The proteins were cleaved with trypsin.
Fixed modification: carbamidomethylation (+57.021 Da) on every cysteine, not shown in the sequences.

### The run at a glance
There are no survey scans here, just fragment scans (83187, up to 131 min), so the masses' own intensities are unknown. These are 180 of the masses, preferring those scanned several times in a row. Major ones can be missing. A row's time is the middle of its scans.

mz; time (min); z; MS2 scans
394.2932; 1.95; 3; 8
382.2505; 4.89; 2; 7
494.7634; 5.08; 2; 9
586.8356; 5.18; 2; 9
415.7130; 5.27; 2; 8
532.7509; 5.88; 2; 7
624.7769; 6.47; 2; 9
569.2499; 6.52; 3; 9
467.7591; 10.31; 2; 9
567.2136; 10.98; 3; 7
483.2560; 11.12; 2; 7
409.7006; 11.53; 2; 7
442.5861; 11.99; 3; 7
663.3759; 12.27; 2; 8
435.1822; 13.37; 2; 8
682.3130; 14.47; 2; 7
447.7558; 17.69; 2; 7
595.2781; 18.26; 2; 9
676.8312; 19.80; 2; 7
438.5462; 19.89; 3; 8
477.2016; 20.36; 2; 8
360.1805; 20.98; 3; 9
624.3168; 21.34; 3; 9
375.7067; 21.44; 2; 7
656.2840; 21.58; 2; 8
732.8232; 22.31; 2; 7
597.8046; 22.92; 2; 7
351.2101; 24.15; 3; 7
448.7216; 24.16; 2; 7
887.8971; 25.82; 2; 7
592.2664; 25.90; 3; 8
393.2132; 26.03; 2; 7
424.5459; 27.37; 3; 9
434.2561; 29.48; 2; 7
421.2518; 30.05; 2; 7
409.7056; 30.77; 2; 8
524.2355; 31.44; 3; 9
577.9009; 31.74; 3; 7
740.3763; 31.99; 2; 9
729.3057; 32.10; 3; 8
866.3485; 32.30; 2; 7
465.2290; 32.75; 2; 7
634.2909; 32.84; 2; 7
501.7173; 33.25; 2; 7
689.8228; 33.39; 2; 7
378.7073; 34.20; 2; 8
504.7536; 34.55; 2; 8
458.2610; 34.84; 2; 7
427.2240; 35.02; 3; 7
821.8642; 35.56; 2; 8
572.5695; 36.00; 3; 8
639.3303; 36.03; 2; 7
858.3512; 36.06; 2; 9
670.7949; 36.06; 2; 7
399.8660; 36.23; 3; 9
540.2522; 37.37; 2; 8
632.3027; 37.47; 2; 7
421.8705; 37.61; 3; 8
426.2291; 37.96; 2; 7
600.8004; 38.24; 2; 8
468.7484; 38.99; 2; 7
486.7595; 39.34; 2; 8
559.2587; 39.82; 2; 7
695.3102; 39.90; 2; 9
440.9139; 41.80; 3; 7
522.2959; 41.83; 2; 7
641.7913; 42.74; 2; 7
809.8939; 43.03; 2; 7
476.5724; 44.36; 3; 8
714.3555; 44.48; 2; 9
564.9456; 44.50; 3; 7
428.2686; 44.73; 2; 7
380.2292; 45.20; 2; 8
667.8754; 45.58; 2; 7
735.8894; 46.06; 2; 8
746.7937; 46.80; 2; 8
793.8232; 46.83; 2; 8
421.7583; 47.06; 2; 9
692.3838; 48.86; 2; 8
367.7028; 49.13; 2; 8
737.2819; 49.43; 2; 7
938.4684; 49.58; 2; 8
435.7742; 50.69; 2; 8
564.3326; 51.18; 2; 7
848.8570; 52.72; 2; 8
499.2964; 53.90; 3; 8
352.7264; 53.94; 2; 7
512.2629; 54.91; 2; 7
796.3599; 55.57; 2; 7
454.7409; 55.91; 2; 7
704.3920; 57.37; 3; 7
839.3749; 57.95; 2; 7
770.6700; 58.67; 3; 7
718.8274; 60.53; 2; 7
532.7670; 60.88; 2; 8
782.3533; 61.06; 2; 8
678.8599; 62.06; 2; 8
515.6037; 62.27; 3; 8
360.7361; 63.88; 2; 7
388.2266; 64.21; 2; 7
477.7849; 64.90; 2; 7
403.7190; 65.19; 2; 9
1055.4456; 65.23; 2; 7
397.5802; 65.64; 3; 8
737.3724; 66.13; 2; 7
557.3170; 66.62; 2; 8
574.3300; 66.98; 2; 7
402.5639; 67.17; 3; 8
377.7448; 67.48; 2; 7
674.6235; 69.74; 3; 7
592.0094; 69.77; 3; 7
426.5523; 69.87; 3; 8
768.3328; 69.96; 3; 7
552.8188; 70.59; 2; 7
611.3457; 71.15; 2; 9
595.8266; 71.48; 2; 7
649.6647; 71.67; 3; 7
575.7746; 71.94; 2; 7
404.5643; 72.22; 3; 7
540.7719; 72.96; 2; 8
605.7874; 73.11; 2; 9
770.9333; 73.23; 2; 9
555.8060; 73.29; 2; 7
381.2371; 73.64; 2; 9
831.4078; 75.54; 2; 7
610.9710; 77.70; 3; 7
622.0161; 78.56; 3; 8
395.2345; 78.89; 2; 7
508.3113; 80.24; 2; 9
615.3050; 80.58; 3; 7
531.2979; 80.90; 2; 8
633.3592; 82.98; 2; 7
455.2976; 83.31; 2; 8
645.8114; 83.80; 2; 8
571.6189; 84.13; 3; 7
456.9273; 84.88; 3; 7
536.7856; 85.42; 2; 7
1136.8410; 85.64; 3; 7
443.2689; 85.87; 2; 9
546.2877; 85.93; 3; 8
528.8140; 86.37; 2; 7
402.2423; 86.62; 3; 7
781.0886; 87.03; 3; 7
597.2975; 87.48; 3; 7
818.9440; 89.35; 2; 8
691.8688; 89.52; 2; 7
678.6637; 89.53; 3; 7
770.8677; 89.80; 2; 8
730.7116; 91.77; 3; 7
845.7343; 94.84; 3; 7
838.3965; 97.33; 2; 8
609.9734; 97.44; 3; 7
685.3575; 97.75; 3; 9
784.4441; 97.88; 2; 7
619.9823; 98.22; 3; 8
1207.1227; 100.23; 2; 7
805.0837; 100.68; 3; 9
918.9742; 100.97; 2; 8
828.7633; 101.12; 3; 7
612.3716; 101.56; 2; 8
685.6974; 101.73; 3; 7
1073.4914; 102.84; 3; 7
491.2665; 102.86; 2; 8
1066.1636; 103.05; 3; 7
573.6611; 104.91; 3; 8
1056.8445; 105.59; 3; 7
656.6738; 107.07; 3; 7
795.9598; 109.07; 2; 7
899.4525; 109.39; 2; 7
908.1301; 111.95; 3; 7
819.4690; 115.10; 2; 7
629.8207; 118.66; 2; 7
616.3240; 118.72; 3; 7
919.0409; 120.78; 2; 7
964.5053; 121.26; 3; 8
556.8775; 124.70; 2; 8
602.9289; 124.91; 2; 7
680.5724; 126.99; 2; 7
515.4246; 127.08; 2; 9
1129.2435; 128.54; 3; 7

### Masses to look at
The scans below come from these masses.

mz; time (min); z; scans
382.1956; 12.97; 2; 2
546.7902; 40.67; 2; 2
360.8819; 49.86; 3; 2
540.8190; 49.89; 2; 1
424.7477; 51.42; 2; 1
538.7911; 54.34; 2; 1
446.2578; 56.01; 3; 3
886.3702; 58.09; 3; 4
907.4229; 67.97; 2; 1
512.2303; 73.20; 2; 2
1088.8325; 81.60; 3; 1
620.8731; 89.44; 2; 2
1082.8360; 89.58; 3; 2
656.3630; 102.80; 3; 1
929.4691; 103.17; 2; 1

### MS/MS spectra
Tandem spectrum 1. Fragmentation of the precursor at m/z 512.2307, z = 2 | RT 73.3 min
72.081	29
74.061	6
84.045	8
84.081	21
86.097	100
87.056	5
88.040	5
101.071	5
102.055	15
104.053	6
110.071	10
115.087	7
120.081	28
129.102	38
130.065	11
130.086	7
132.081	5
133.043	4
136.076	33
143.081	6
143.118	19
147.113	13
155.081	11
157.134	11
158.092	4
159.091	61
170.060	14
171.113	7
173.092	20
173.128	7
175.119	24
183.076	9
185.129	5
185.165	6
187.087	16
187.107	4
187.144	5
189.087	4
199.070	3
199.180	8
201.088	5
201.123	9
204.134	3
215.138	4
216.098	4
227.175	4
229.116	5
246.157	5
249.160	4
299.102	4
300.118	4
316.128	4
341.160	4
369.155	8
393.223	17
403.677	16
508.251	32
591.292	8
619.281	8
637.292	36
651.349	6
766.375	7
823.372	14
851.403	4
Match: EAWEDFAR
Reliability: very strong
Alternatives: n/a
Marked peaks:
ion	m/z
immonium E-H2O	84.045
immonium D	88.040
a1	102.055
immonium F	120.081
y1-NH3	158.092
immonium W	159.091
a2	173.092
y1	175.119
b2-H2O	183.076
b2	201.088
y2	246.157
b3-H2O	369.155
y3	393.223
y6-NH3^2+	403.677
y4	508.251
y5-H2O	619.281
y5	637.292
y6	823.372

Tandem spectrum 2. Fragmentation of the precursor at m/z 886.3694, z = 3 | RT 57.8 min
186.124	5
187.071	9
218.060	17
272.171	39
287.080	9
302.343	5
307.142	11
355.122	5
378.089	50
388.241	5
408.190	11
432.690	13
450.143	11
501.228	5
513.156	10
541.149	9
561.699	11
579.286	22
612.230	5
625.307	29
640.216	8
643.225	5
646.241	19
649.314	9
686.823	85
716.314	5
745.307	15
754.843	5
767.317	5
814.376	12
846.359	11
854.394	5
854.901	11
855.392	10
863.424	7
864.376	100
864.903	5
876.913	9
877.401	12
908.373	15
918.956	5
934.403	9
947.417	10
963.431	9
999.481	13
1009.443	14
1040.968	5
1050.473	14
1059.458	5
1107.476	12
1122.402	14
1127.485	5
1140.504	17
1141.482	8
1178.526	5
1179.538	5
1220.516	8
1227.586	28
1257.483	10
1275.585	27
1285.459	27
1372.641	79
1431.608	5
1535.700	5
Match: CGCYVEDTHYPPGASVPTEETCK
Reliability: very strong
Alternatives: n/a
Marked peaks:
ion	m/z
b2	218.060
y2	307.142
b3	378.089
y3	408.190
y7^2+	432.690
a4	513.156
b4	541.149
b9^2+	561.699
b5	640.216
b10^2+	643.225
y13^2+	686.823
y6	767.317
y7-H2O	846.359
y7	864.376
y8	963.431
y18^2+	1009.443
y9	1050.473
b9	1122.402
y20^2+	1140.504
y11	1178.526
y11 isotope	1179.538
y21^2+	1220.516
y12	1275.585
b10	1285.459
y13	1372.641
y14	1535.700

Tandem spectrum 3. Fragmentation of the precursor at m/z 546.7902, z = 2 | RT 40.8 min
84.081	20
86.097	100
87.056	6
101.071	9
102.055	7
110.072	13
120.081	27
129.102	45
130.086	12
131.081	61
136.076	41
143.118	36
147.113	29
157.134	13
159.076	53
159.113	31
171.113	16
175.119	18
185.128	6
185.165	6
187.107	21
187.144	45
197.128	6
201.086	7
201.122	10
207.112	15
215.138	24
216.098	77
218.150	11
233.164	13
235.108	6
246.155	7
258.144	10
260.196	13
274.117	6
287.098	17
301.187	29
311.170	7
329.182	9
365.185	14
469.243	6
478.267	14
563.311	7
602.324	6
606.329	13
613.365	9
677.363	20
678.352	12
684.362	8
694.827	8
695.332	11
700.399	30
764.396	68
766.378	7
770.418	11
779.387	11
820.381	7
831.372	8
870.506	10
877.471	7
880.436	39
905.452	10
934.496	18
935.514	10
Match: SAGLSAQLM(ox)AK
Reliability: very strong
Alternatives: n/a
Marked peaks:
ion	m/z
immonium K-NH3	84.081
immonium L/I	86.097
immonium Q	101.071
y1-H2O	129.102
y1-NH3	130.086
a2	131.081
GL-CO internal	143.118
y1	147.113
b2	159.076
GL internal	171.113
y2-NH3	201.122
b3	216.098
y2	218.150
GLS internal	258.144
a4	301.187
b4-H2O	311.170
b4	329.182
y3	365.185
b6-H2O	469.243
y4	478.267
y5	606.329
y6-CH4SO	613.365
y6	677.363
y7-CH4SO	700.399
y7	764.396
y9-CH4SO	870.506
y9	934.496

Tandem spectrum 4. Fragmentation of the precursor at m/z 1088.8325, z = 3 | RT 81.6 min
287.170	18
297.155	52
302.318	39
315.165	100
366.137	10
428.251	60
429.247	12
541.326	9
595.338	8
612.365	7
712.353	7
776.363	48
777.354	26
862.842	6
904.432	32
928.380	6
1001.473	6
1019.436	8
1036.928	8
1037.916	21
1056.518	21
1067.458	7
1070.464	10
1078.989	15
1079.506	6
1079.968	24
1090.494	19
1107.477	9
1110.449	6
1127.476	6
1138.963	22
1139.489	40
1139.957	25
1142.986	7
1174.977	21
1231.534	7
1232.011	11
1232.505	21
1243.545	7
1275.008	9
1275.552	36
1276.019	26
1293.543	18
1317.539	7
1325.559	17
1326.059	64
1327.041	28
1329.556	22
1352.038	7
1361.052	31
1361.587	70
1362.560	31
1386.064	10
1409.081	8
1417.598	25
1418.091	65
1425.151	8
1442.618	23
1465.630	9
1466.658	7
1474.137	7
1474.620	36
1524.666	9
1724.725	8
Match: NTVIIATSNAGFGYESNSTEDADKPELM(ox)DR selected as M+3
Reliability: weak
Alternatives: NTVIIATSN(deam)AGFGYESNSTEDADKPELM(ox)DR selected as M+2 (very weak)
Marked peaks, taking the likeliest candidate:
ion	m/z
a3	287.170
b3-H2O	297.155
b3	315.165
b4	428.251
b5	541.326
b6-NH3	595.338
b6	612.365
y6-CH4SO	712.353
y6	776.363
y7	904.432
y8-H2O	1001.473
y18^2+	1036.928
y9	1090.494
y19^2+	1110.449
y20^2+	1138.963
y22^2+	1231.534
b24^2+	1243.545
y23^2+	1275.008
y24-CH4SO^2+	1293.543
y11-NH3	1317.539
y24^2+	1325.559
y24^2+ isotope	1326.059
y25-H2O^2+	1352.038
y25^2+	1361.052
y26-NH3^2+	1409.081
y26^2+	1417.598
y26^2+ isotope	1418.091
y27-NH3^2+	1465.630
y27^2+	1474.137

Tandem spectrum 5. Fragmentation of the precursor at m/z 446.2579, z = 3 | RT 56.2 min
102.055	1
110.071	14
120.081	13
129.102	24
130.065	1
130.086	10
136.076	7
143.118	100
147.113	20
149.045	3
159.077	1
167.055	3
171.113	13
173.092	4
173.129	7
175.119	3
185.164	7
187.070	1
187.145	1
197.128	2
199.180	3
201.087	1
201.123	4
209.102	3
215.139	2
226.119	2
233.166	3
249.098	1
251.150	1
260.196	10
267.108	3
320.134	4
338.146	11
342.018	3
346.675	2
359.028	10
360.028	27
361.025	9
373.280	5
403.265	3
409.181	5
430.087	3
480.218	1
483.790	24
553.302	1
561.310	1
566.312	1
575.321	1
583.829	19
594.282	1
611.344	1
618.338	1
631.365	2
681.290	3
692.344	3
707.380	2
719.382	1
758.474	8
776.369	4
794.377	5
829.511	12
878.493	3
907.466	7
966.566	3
Match: GIAEHAANSILIK
Reliability: very strong
Alternatives: n/a
Marked peaks:
ion	m/z
immonium E	102.055
immonium H	110.071
y1-H2O	129.102
y1-NH3	130.086
a2	143.118
y1	147.113
b2	171.113
AE-CO internal	173.092
SI-CO internal	173.129
y3^2+	187.145
AE internal	201.087
SI internal	201.123
HA internal	209.102
EH-H2O internal	249.098
y2	260.196
EH internal	267.108
AEH-H2O internal	320.134
AEH internal	338.146
y3	373.280
AEHA internal	409.181
y9^2+	483.790
y11-NH3^2+	575.321
y11^2+	583.829
y12-H2O^2+	631.365
y7	758.474
y8	829.511
y9	966.566

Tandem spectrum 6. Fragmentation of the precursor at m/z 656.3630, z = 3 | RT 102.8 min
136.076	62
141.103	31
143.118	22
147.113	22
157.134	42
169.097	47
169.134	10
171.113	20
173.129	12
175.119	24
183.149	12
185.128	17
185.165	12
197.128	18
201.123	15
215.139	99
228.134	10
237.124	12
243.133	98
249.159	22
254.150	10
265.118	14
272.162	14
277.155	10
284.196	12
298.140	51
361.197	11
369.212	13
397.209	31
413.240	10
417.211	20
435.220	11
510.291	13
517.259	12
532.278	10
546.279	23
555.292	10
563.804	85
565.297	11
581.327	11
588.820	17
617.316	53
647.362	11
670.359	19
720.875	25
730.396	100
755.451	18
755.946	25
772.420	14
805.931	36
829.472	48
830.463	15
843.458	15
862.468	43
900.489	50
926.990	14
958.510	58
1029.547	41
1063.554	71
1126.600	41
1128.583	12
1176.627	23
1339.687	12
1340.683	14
Match: IEIGLTYIYGIGRPSADK selected as M+1
Reliability: very strong
Alternatives: n/a
Marked peaks:
ion	m/z
immonium Y	136.076
IG-CO internal	143.118
y1	147.113
IG internal	171.113
a2	215.139
GIG internal	228.134
TY-CO internal	237.124
b2	243.133
YI-CO internal	249.159
TY internal	265.118
YI internal	277.155
IGL internal	284.196
b4	413.240
GLTY internal	435.220
y5	517.259
y10^2+	532.278
y11^2+	588.820
y12^2+	670.359
y13^2+	720.875
y7	730.396
b7-H2O	772.420
y15^2+	805.931
y8	843.458
y16^2+	862.468
y9	900.489
y17^2+	926.990
y10	1063.554
y11	1176.627
y12	1339.687
y12 isotope	1340.683

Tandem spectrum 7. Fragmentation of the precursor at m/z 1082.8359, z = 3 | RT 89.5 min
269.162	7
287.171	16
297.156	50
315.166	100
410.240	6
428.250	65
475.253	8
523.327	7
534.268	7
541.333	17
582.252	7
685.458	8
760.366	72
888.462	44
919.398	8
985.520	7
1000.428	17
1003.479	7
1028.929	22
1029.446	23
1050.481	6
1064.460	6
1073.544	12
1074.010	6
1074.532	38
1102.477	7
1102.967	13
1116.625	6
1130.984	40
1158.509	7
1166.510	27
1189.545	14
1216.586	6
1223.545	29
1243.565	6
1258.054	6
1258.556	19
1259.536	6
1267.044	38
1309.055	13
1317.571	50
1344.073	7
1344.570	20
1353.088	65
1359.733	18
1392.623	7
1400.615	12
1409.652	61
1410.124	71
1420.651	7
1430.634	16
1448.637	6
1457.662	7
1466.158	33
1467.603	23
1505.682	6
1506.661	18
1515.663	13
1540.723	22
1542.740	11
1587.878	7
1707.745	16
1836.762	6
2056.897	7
Match: NTVIIATSNAGFGYESNSTEDADKPELMDR selected as M+1
Reliability: very strong
Alternatives: n/a
Marked peaks:
ion	m/z
a3	287.171
b3-H2O	297.156
b3	315.166
b4-H2O	410.240
b4	428.250
b5-H2O	523.327
y4	534.268
b5	541.333
y6	760.366
y7	888.462
b10	985.520
y17^2+	1000.428
y8	1003.479
y18^2+	1028.929
y9	1074.532
y19^2+	1102.477
y20^2+	1130.984
y21^2+	1166.510
y10	1189.545
y22^2+	1223.545
b24^2+	1243.565
y23-H2O^2+	1258.054
y23-H2O^2+ isotope	1258.556
y23^2+	1267.044
y24-NH3^2+	1309.055
y24^2+	1317.571
y25-H2O^2+	1344.073
y25-NH3^2+	1344.570
y25^2+	1353.088
y26-H2O^2+	1400.615
y26^2+	1409.652
y27-NH3^2+	1457.662
y27^2+	1466.158
y13	1506.661
y15	1707.745
y16	1836.762
y18	2056.897

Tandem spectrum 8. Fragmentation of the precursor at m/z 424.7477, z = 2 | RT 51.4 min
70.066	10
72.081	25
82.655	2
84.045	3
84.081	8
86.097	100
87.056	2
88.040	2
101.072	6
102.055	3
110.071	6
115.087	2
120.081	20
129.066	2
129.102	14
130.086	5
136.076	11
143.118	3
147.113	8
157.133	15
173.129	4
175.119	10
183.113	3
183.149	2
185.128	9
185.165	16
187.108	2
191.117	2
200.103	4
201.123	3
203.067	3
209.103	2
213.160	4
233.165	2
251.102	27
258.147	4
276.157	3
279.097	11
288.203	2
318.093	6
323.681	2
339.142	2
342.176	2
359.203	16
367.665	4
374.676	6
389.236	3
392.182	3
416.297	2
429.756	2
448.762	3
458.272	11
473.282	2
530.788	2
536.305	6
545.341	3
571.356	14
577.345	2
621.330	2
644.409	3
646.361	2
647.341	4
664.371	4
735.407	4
Match: LAQFLEK
Reliability: very strong
Alternatives: n/a
Marked peaks:
ion	m/z
immonium E-H2O	84.045
immonium K-NH3	84.081
immonium L/I	86.097
immonium Q	101.072
immonium E	102.055
immonium F	120.081
y1-H2O	129.102
y1-NH3	130.086
y1	147.113
a2	157.133
b2	185.128
AQ internal	200.103
y2-H2O	258.147
y2	276.157
y5-H2O^2+	323.681
y6-H2O^2+	359.203
y3	389.236
y4	536.305
y5-H2O	646.361
y5-NH3	647.341
y5	664.371
y6	735.407

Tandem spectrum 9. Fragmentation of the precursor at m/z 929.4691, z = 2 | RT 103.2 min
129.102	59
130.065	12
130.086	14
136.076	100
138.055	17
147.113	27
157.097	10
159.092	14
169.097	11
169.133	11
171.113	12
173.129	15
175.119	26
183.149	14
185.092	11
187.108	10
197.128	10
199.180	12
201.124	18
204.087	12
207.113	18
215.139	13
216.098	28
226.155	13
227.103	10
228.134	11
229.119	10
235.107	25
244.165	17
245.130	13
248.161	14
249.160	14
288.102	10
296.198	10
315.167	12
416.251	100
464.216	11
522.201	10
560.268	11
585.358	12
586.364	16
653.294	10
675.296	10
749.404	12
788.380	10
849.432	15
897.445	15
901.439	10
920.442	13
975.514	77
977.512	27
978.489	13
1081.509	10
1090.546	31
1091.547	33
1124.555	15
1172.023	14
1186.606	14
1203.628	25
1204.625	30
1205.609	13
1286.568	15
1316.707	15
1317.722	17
Match: YASSMLLDPEYGIPATK selected as M+2
Reliability: very strong
Alternatives: n/a
Marked peaks:
ion	m/z
y1-H2O	129.102
y1-NH3	130.086
immonium Y	136.076
y1	147.113
PA internal	169.097
GI internal	171.113
LD-CO internal	201.124
a2	207.113
PE internal	227.103
LD internal	229.119
b2	235.107
ML internal	245.130
y2	248.161
y4	416.251
b5-H2O	522.201
PEYGI internal	560.268
y6	586.364
b6	653.294
y9	975.514
y10	1090.546
y10 isotope	1091.547
y11-NH3	1186.606
y11	1203.628
y11 isotope	1204.625
y12	1316.707
y12 isotope	1317.722

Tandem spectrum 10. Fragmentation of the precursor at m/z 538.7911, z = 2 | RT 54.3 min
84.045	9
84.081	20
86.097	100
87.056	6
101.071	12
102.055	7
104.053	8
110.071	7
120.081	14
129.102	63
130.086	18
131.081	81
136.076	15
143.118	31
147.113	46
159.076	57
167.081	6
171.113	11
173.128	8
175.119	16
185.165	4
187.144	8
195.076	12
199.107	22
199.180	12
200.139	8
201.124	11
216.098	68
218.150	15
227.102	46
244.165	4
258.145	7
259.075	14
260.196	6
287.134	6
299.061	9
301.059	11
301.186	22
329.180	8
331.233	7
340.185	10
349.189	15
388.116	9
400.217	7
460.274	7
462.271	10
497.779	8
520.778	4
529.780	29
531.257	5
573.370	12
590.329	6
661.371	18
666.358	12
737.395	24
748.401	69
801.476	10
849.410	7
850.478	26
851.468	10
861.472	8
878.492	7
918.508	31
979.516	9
Relative to scan 3, this peptide measures about 16.00 Da lighter. Shared peaks include that scan's b2, b3, b4, y1 and y2. Shifted by that mass: scan 3's y3 to 349.189, y4 to 462.271, y5 to 590.329, y6 to 661.371, y7 to 748.401.
Match: SAGLSAQLMAK
Reliability: very strong
Alternatives: n/a
Marked peaks:
ion	m/z
immonium Q-NH3	84.045
immonium K-NH3	84.081
immonium L/I	86.097
immonium Q	101.071
immonium M	104.053
y1-H2O	129.102
y1-NH3	130.086
a2	131.081
GL-CO internal	143.118
y1	147.113
b2	159.076
GL internal	171.113
y2-H2O	200.139
y2-NH3	201.124
b3	216.098
y2	218.150
GLS internal	258.145
SAQ internal	287.134
a4	301.186
b4	329.180
y3	349.189
LSAQ internal	400.217
y4	462.271
prec-H2O^2+	529.780
y5	590.329
y6	661.371
y7	748.401
y9	918.508

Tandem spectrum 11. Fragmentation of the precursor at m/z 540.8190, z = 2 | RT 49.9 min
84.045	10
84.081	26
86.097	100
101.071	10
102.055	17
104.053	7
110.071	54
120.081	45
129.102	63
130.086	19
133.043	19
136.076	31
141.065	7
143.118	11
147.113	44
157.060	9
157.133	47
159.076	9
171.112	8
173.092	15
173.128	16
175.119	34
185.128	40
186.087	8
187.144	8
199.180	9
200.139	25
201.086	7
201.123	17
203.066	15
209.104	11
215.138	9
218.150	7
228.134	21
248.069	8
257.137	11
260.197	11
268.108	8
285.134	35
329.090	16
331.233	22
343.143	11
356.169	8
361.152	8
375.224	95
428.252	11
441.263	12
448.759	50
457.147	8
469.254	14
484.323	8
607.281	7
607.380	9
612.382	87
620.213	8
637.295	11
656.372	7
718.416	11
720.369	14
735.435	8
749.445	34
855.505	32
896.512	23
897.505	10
Match: AIFHAGPIVR
Reliability: very strong
Alternatives: n/a
Marked peaks:
ion	m/z
immonium L/I	86.097
immonium H	110.071
immonium F	120.081
a2	157.133
y1	175.119
b2	185.128
HA internal	209.104
FH internal	285.134
FHA internal	356.169
y7^2+	375.224
a4	441.263
y8^2+	448.759
b4	469.254
y4	484.323
y6	612.382
y7	749.445
y8	896.512

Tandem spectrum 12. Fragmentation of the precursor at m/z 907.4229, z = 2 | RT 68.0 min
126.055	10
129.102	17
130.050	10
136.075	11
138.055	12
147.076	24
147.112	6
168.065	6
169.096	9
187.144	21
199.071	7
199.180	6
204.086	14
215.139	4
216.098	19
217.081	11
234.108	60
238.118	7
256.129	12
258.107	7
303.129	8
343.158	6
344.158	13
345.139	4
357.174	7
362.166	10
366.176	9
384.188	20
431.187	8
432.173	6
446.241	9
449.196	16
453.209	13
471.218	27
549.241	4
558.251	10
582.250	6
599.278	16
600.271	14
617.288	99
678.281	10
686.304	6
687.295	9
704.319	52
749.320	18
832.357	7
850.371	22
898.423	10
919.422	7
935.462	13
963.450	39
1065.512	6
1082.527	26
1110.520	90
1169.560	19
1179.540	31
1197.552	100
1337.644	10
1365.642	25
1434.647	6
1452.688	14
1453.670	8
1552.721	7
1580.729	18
Match: unknown

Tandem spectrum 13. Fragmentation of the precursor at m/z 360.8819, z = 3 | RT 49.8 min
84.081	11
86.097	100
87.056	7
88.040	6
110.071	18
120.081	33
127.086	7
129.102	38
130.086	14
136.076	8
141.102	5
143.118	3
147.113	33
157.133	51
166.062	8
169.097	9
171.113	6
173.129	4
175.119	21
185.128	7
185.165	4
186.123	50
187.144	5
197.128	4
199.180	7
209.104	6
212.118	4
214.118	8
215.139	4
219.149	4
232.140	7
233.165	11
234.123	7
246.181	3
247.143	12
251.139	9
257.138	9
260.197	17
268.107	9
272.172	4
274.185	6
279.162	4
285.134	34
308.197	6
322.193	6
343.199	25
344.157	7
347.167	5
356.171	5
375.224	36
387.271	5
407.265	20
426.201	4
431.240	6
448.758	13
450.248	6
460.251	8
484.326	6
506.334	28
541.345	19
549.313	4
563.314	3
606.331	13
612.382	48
The same neutral mass as scan 11, in a different charge state and at about the same time. Shared peaks include scan 11's b2, y1, y4, y6, y7^2+ and y8^2+.
Match: AIFHAGPIVR
Reliability: very strong
Alternatives: n/a
Marked peaks:
ion	m/z
immonium L/I	86.097
immonium H	110.071
immonium F	120.081
a2	157.133
y1	175.119
b2	185.128
HA internal	209.104
FH-CO internal	257.138
y2	274.185
FH internal	285.134
FHA internal	356.171
y7^2+	375.224
y3	387.271
y8^2+	448.758
y4	484.326
y5	541.345
y6	612.382

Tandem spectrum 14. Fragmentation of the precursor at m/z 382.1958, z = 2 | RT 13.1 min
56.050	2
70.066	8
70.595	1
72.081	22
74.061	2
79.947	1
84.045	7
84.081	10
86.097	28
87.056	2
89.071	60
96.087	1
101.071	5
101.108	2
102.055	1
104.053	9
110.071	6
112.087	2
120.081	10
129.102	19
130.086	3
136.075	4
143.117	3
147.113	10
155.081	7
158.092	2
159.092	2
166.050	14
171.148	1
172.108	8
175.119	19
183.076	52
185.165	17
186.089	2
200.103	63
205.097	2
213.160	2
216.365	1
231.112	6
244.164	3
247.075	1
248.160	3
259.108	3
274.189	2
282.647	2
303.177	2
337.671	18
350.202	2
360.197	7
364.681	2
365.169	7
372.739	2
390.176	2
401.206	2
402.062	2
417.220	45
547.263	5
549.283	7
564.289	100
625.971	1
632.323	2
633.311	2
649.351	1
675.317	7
Match: AQFGGQR
Reliability: strong
Alternatives: n/a
Marked peaks:
ion	m/z
immonium Q-NH3	84.045
immonium Q	101.071
immonium R-NH3	112.087
immonium F	120.081
y1-NH3	158.092
a2	172.108
y1	175.119
b2-NH3	183.076
GQ internal	186.089
b2	200.103
FG internal	205.097
y5^2+	282.647
y2	303.177
y3	360.197
QFGG internal	390.176
y4	417.220
y5-NH3	547.263
y5	564.289
y6-NH3	675.317

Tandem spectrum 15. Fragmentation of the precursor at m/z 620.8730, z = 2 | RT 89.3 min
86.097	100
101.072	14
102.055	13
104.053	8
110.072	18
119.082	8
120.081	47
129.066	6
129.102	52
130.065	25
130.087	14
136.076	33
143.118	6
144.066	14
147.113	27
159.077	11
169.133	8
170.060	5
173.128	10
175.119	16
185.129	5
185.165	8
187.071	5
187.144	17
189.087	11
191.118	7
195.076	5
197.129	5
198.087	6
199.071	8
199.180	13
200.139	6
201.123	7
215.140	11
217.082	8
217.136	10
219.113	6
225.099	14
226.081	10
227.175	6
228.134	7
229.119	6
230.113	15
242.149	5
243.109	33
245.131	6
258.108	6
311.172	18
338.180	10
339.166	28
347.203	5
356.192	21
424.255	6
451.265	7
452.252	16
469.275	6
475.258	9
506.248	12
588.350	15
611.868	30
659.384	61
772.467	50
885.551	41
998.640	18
Match: QNILIALQATR
Reliability: very strong
Alternatives: n/a
Marked peaks:
ion	m/z
immonium L/I	86.097
a1	101.072
y1	175.119
IA internal	185.129
IL-CO internal	199.180
NI-CO internal	200.139
b2-H2O	225.099
b2-NH3	226.081
IL internal	227.175
NI internal	228.134
LQ internal	242.149
b2	243.109
b3-H2O	338.180
b3-NH3	339.166
y3	347.203
b3	356.192
b4-H2O	451.265
b4-NH3	452.252
b4	469.275
y4	475.258
y5	588.350
prec-H2O^2+	611.868
y6	659.384
y7	772.467
y8	885.551
y9	998.640

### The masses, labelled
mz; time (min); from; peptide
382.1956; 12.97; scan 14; AQFGGQR
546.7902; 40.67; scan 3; SAGLSAQLM(ox)AK
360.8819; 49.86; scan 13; AIFHAGPIVR
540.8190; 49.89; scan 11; AIFHAGPIVR
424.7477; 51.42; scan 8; LAQFLEK
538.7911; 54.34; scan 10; SAGLSAQLMAK
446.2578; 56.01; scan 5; GIAEHAANSILIK
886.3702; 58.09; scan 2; CGCYVEDTHYPPGASVPTEETCK
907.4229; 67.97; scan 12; unknown
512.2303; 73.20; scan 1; EAWEDFAR
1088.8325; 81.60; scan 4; NTVIIATSNAGFGYESNSTEDADKPELM(ox)DR selected as M+3 (uncertain)
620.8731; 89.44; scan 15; QNILIALQATR
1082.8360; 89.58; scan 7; NTVIIATSNAGFGYESNSTEDADKPELMDR selected as M+1
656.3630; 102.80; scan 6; IEIGLTYIYGIGRPSADK selected as M+1
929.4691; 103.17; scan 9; YASSMLLDPEYGIPATK selected as M+2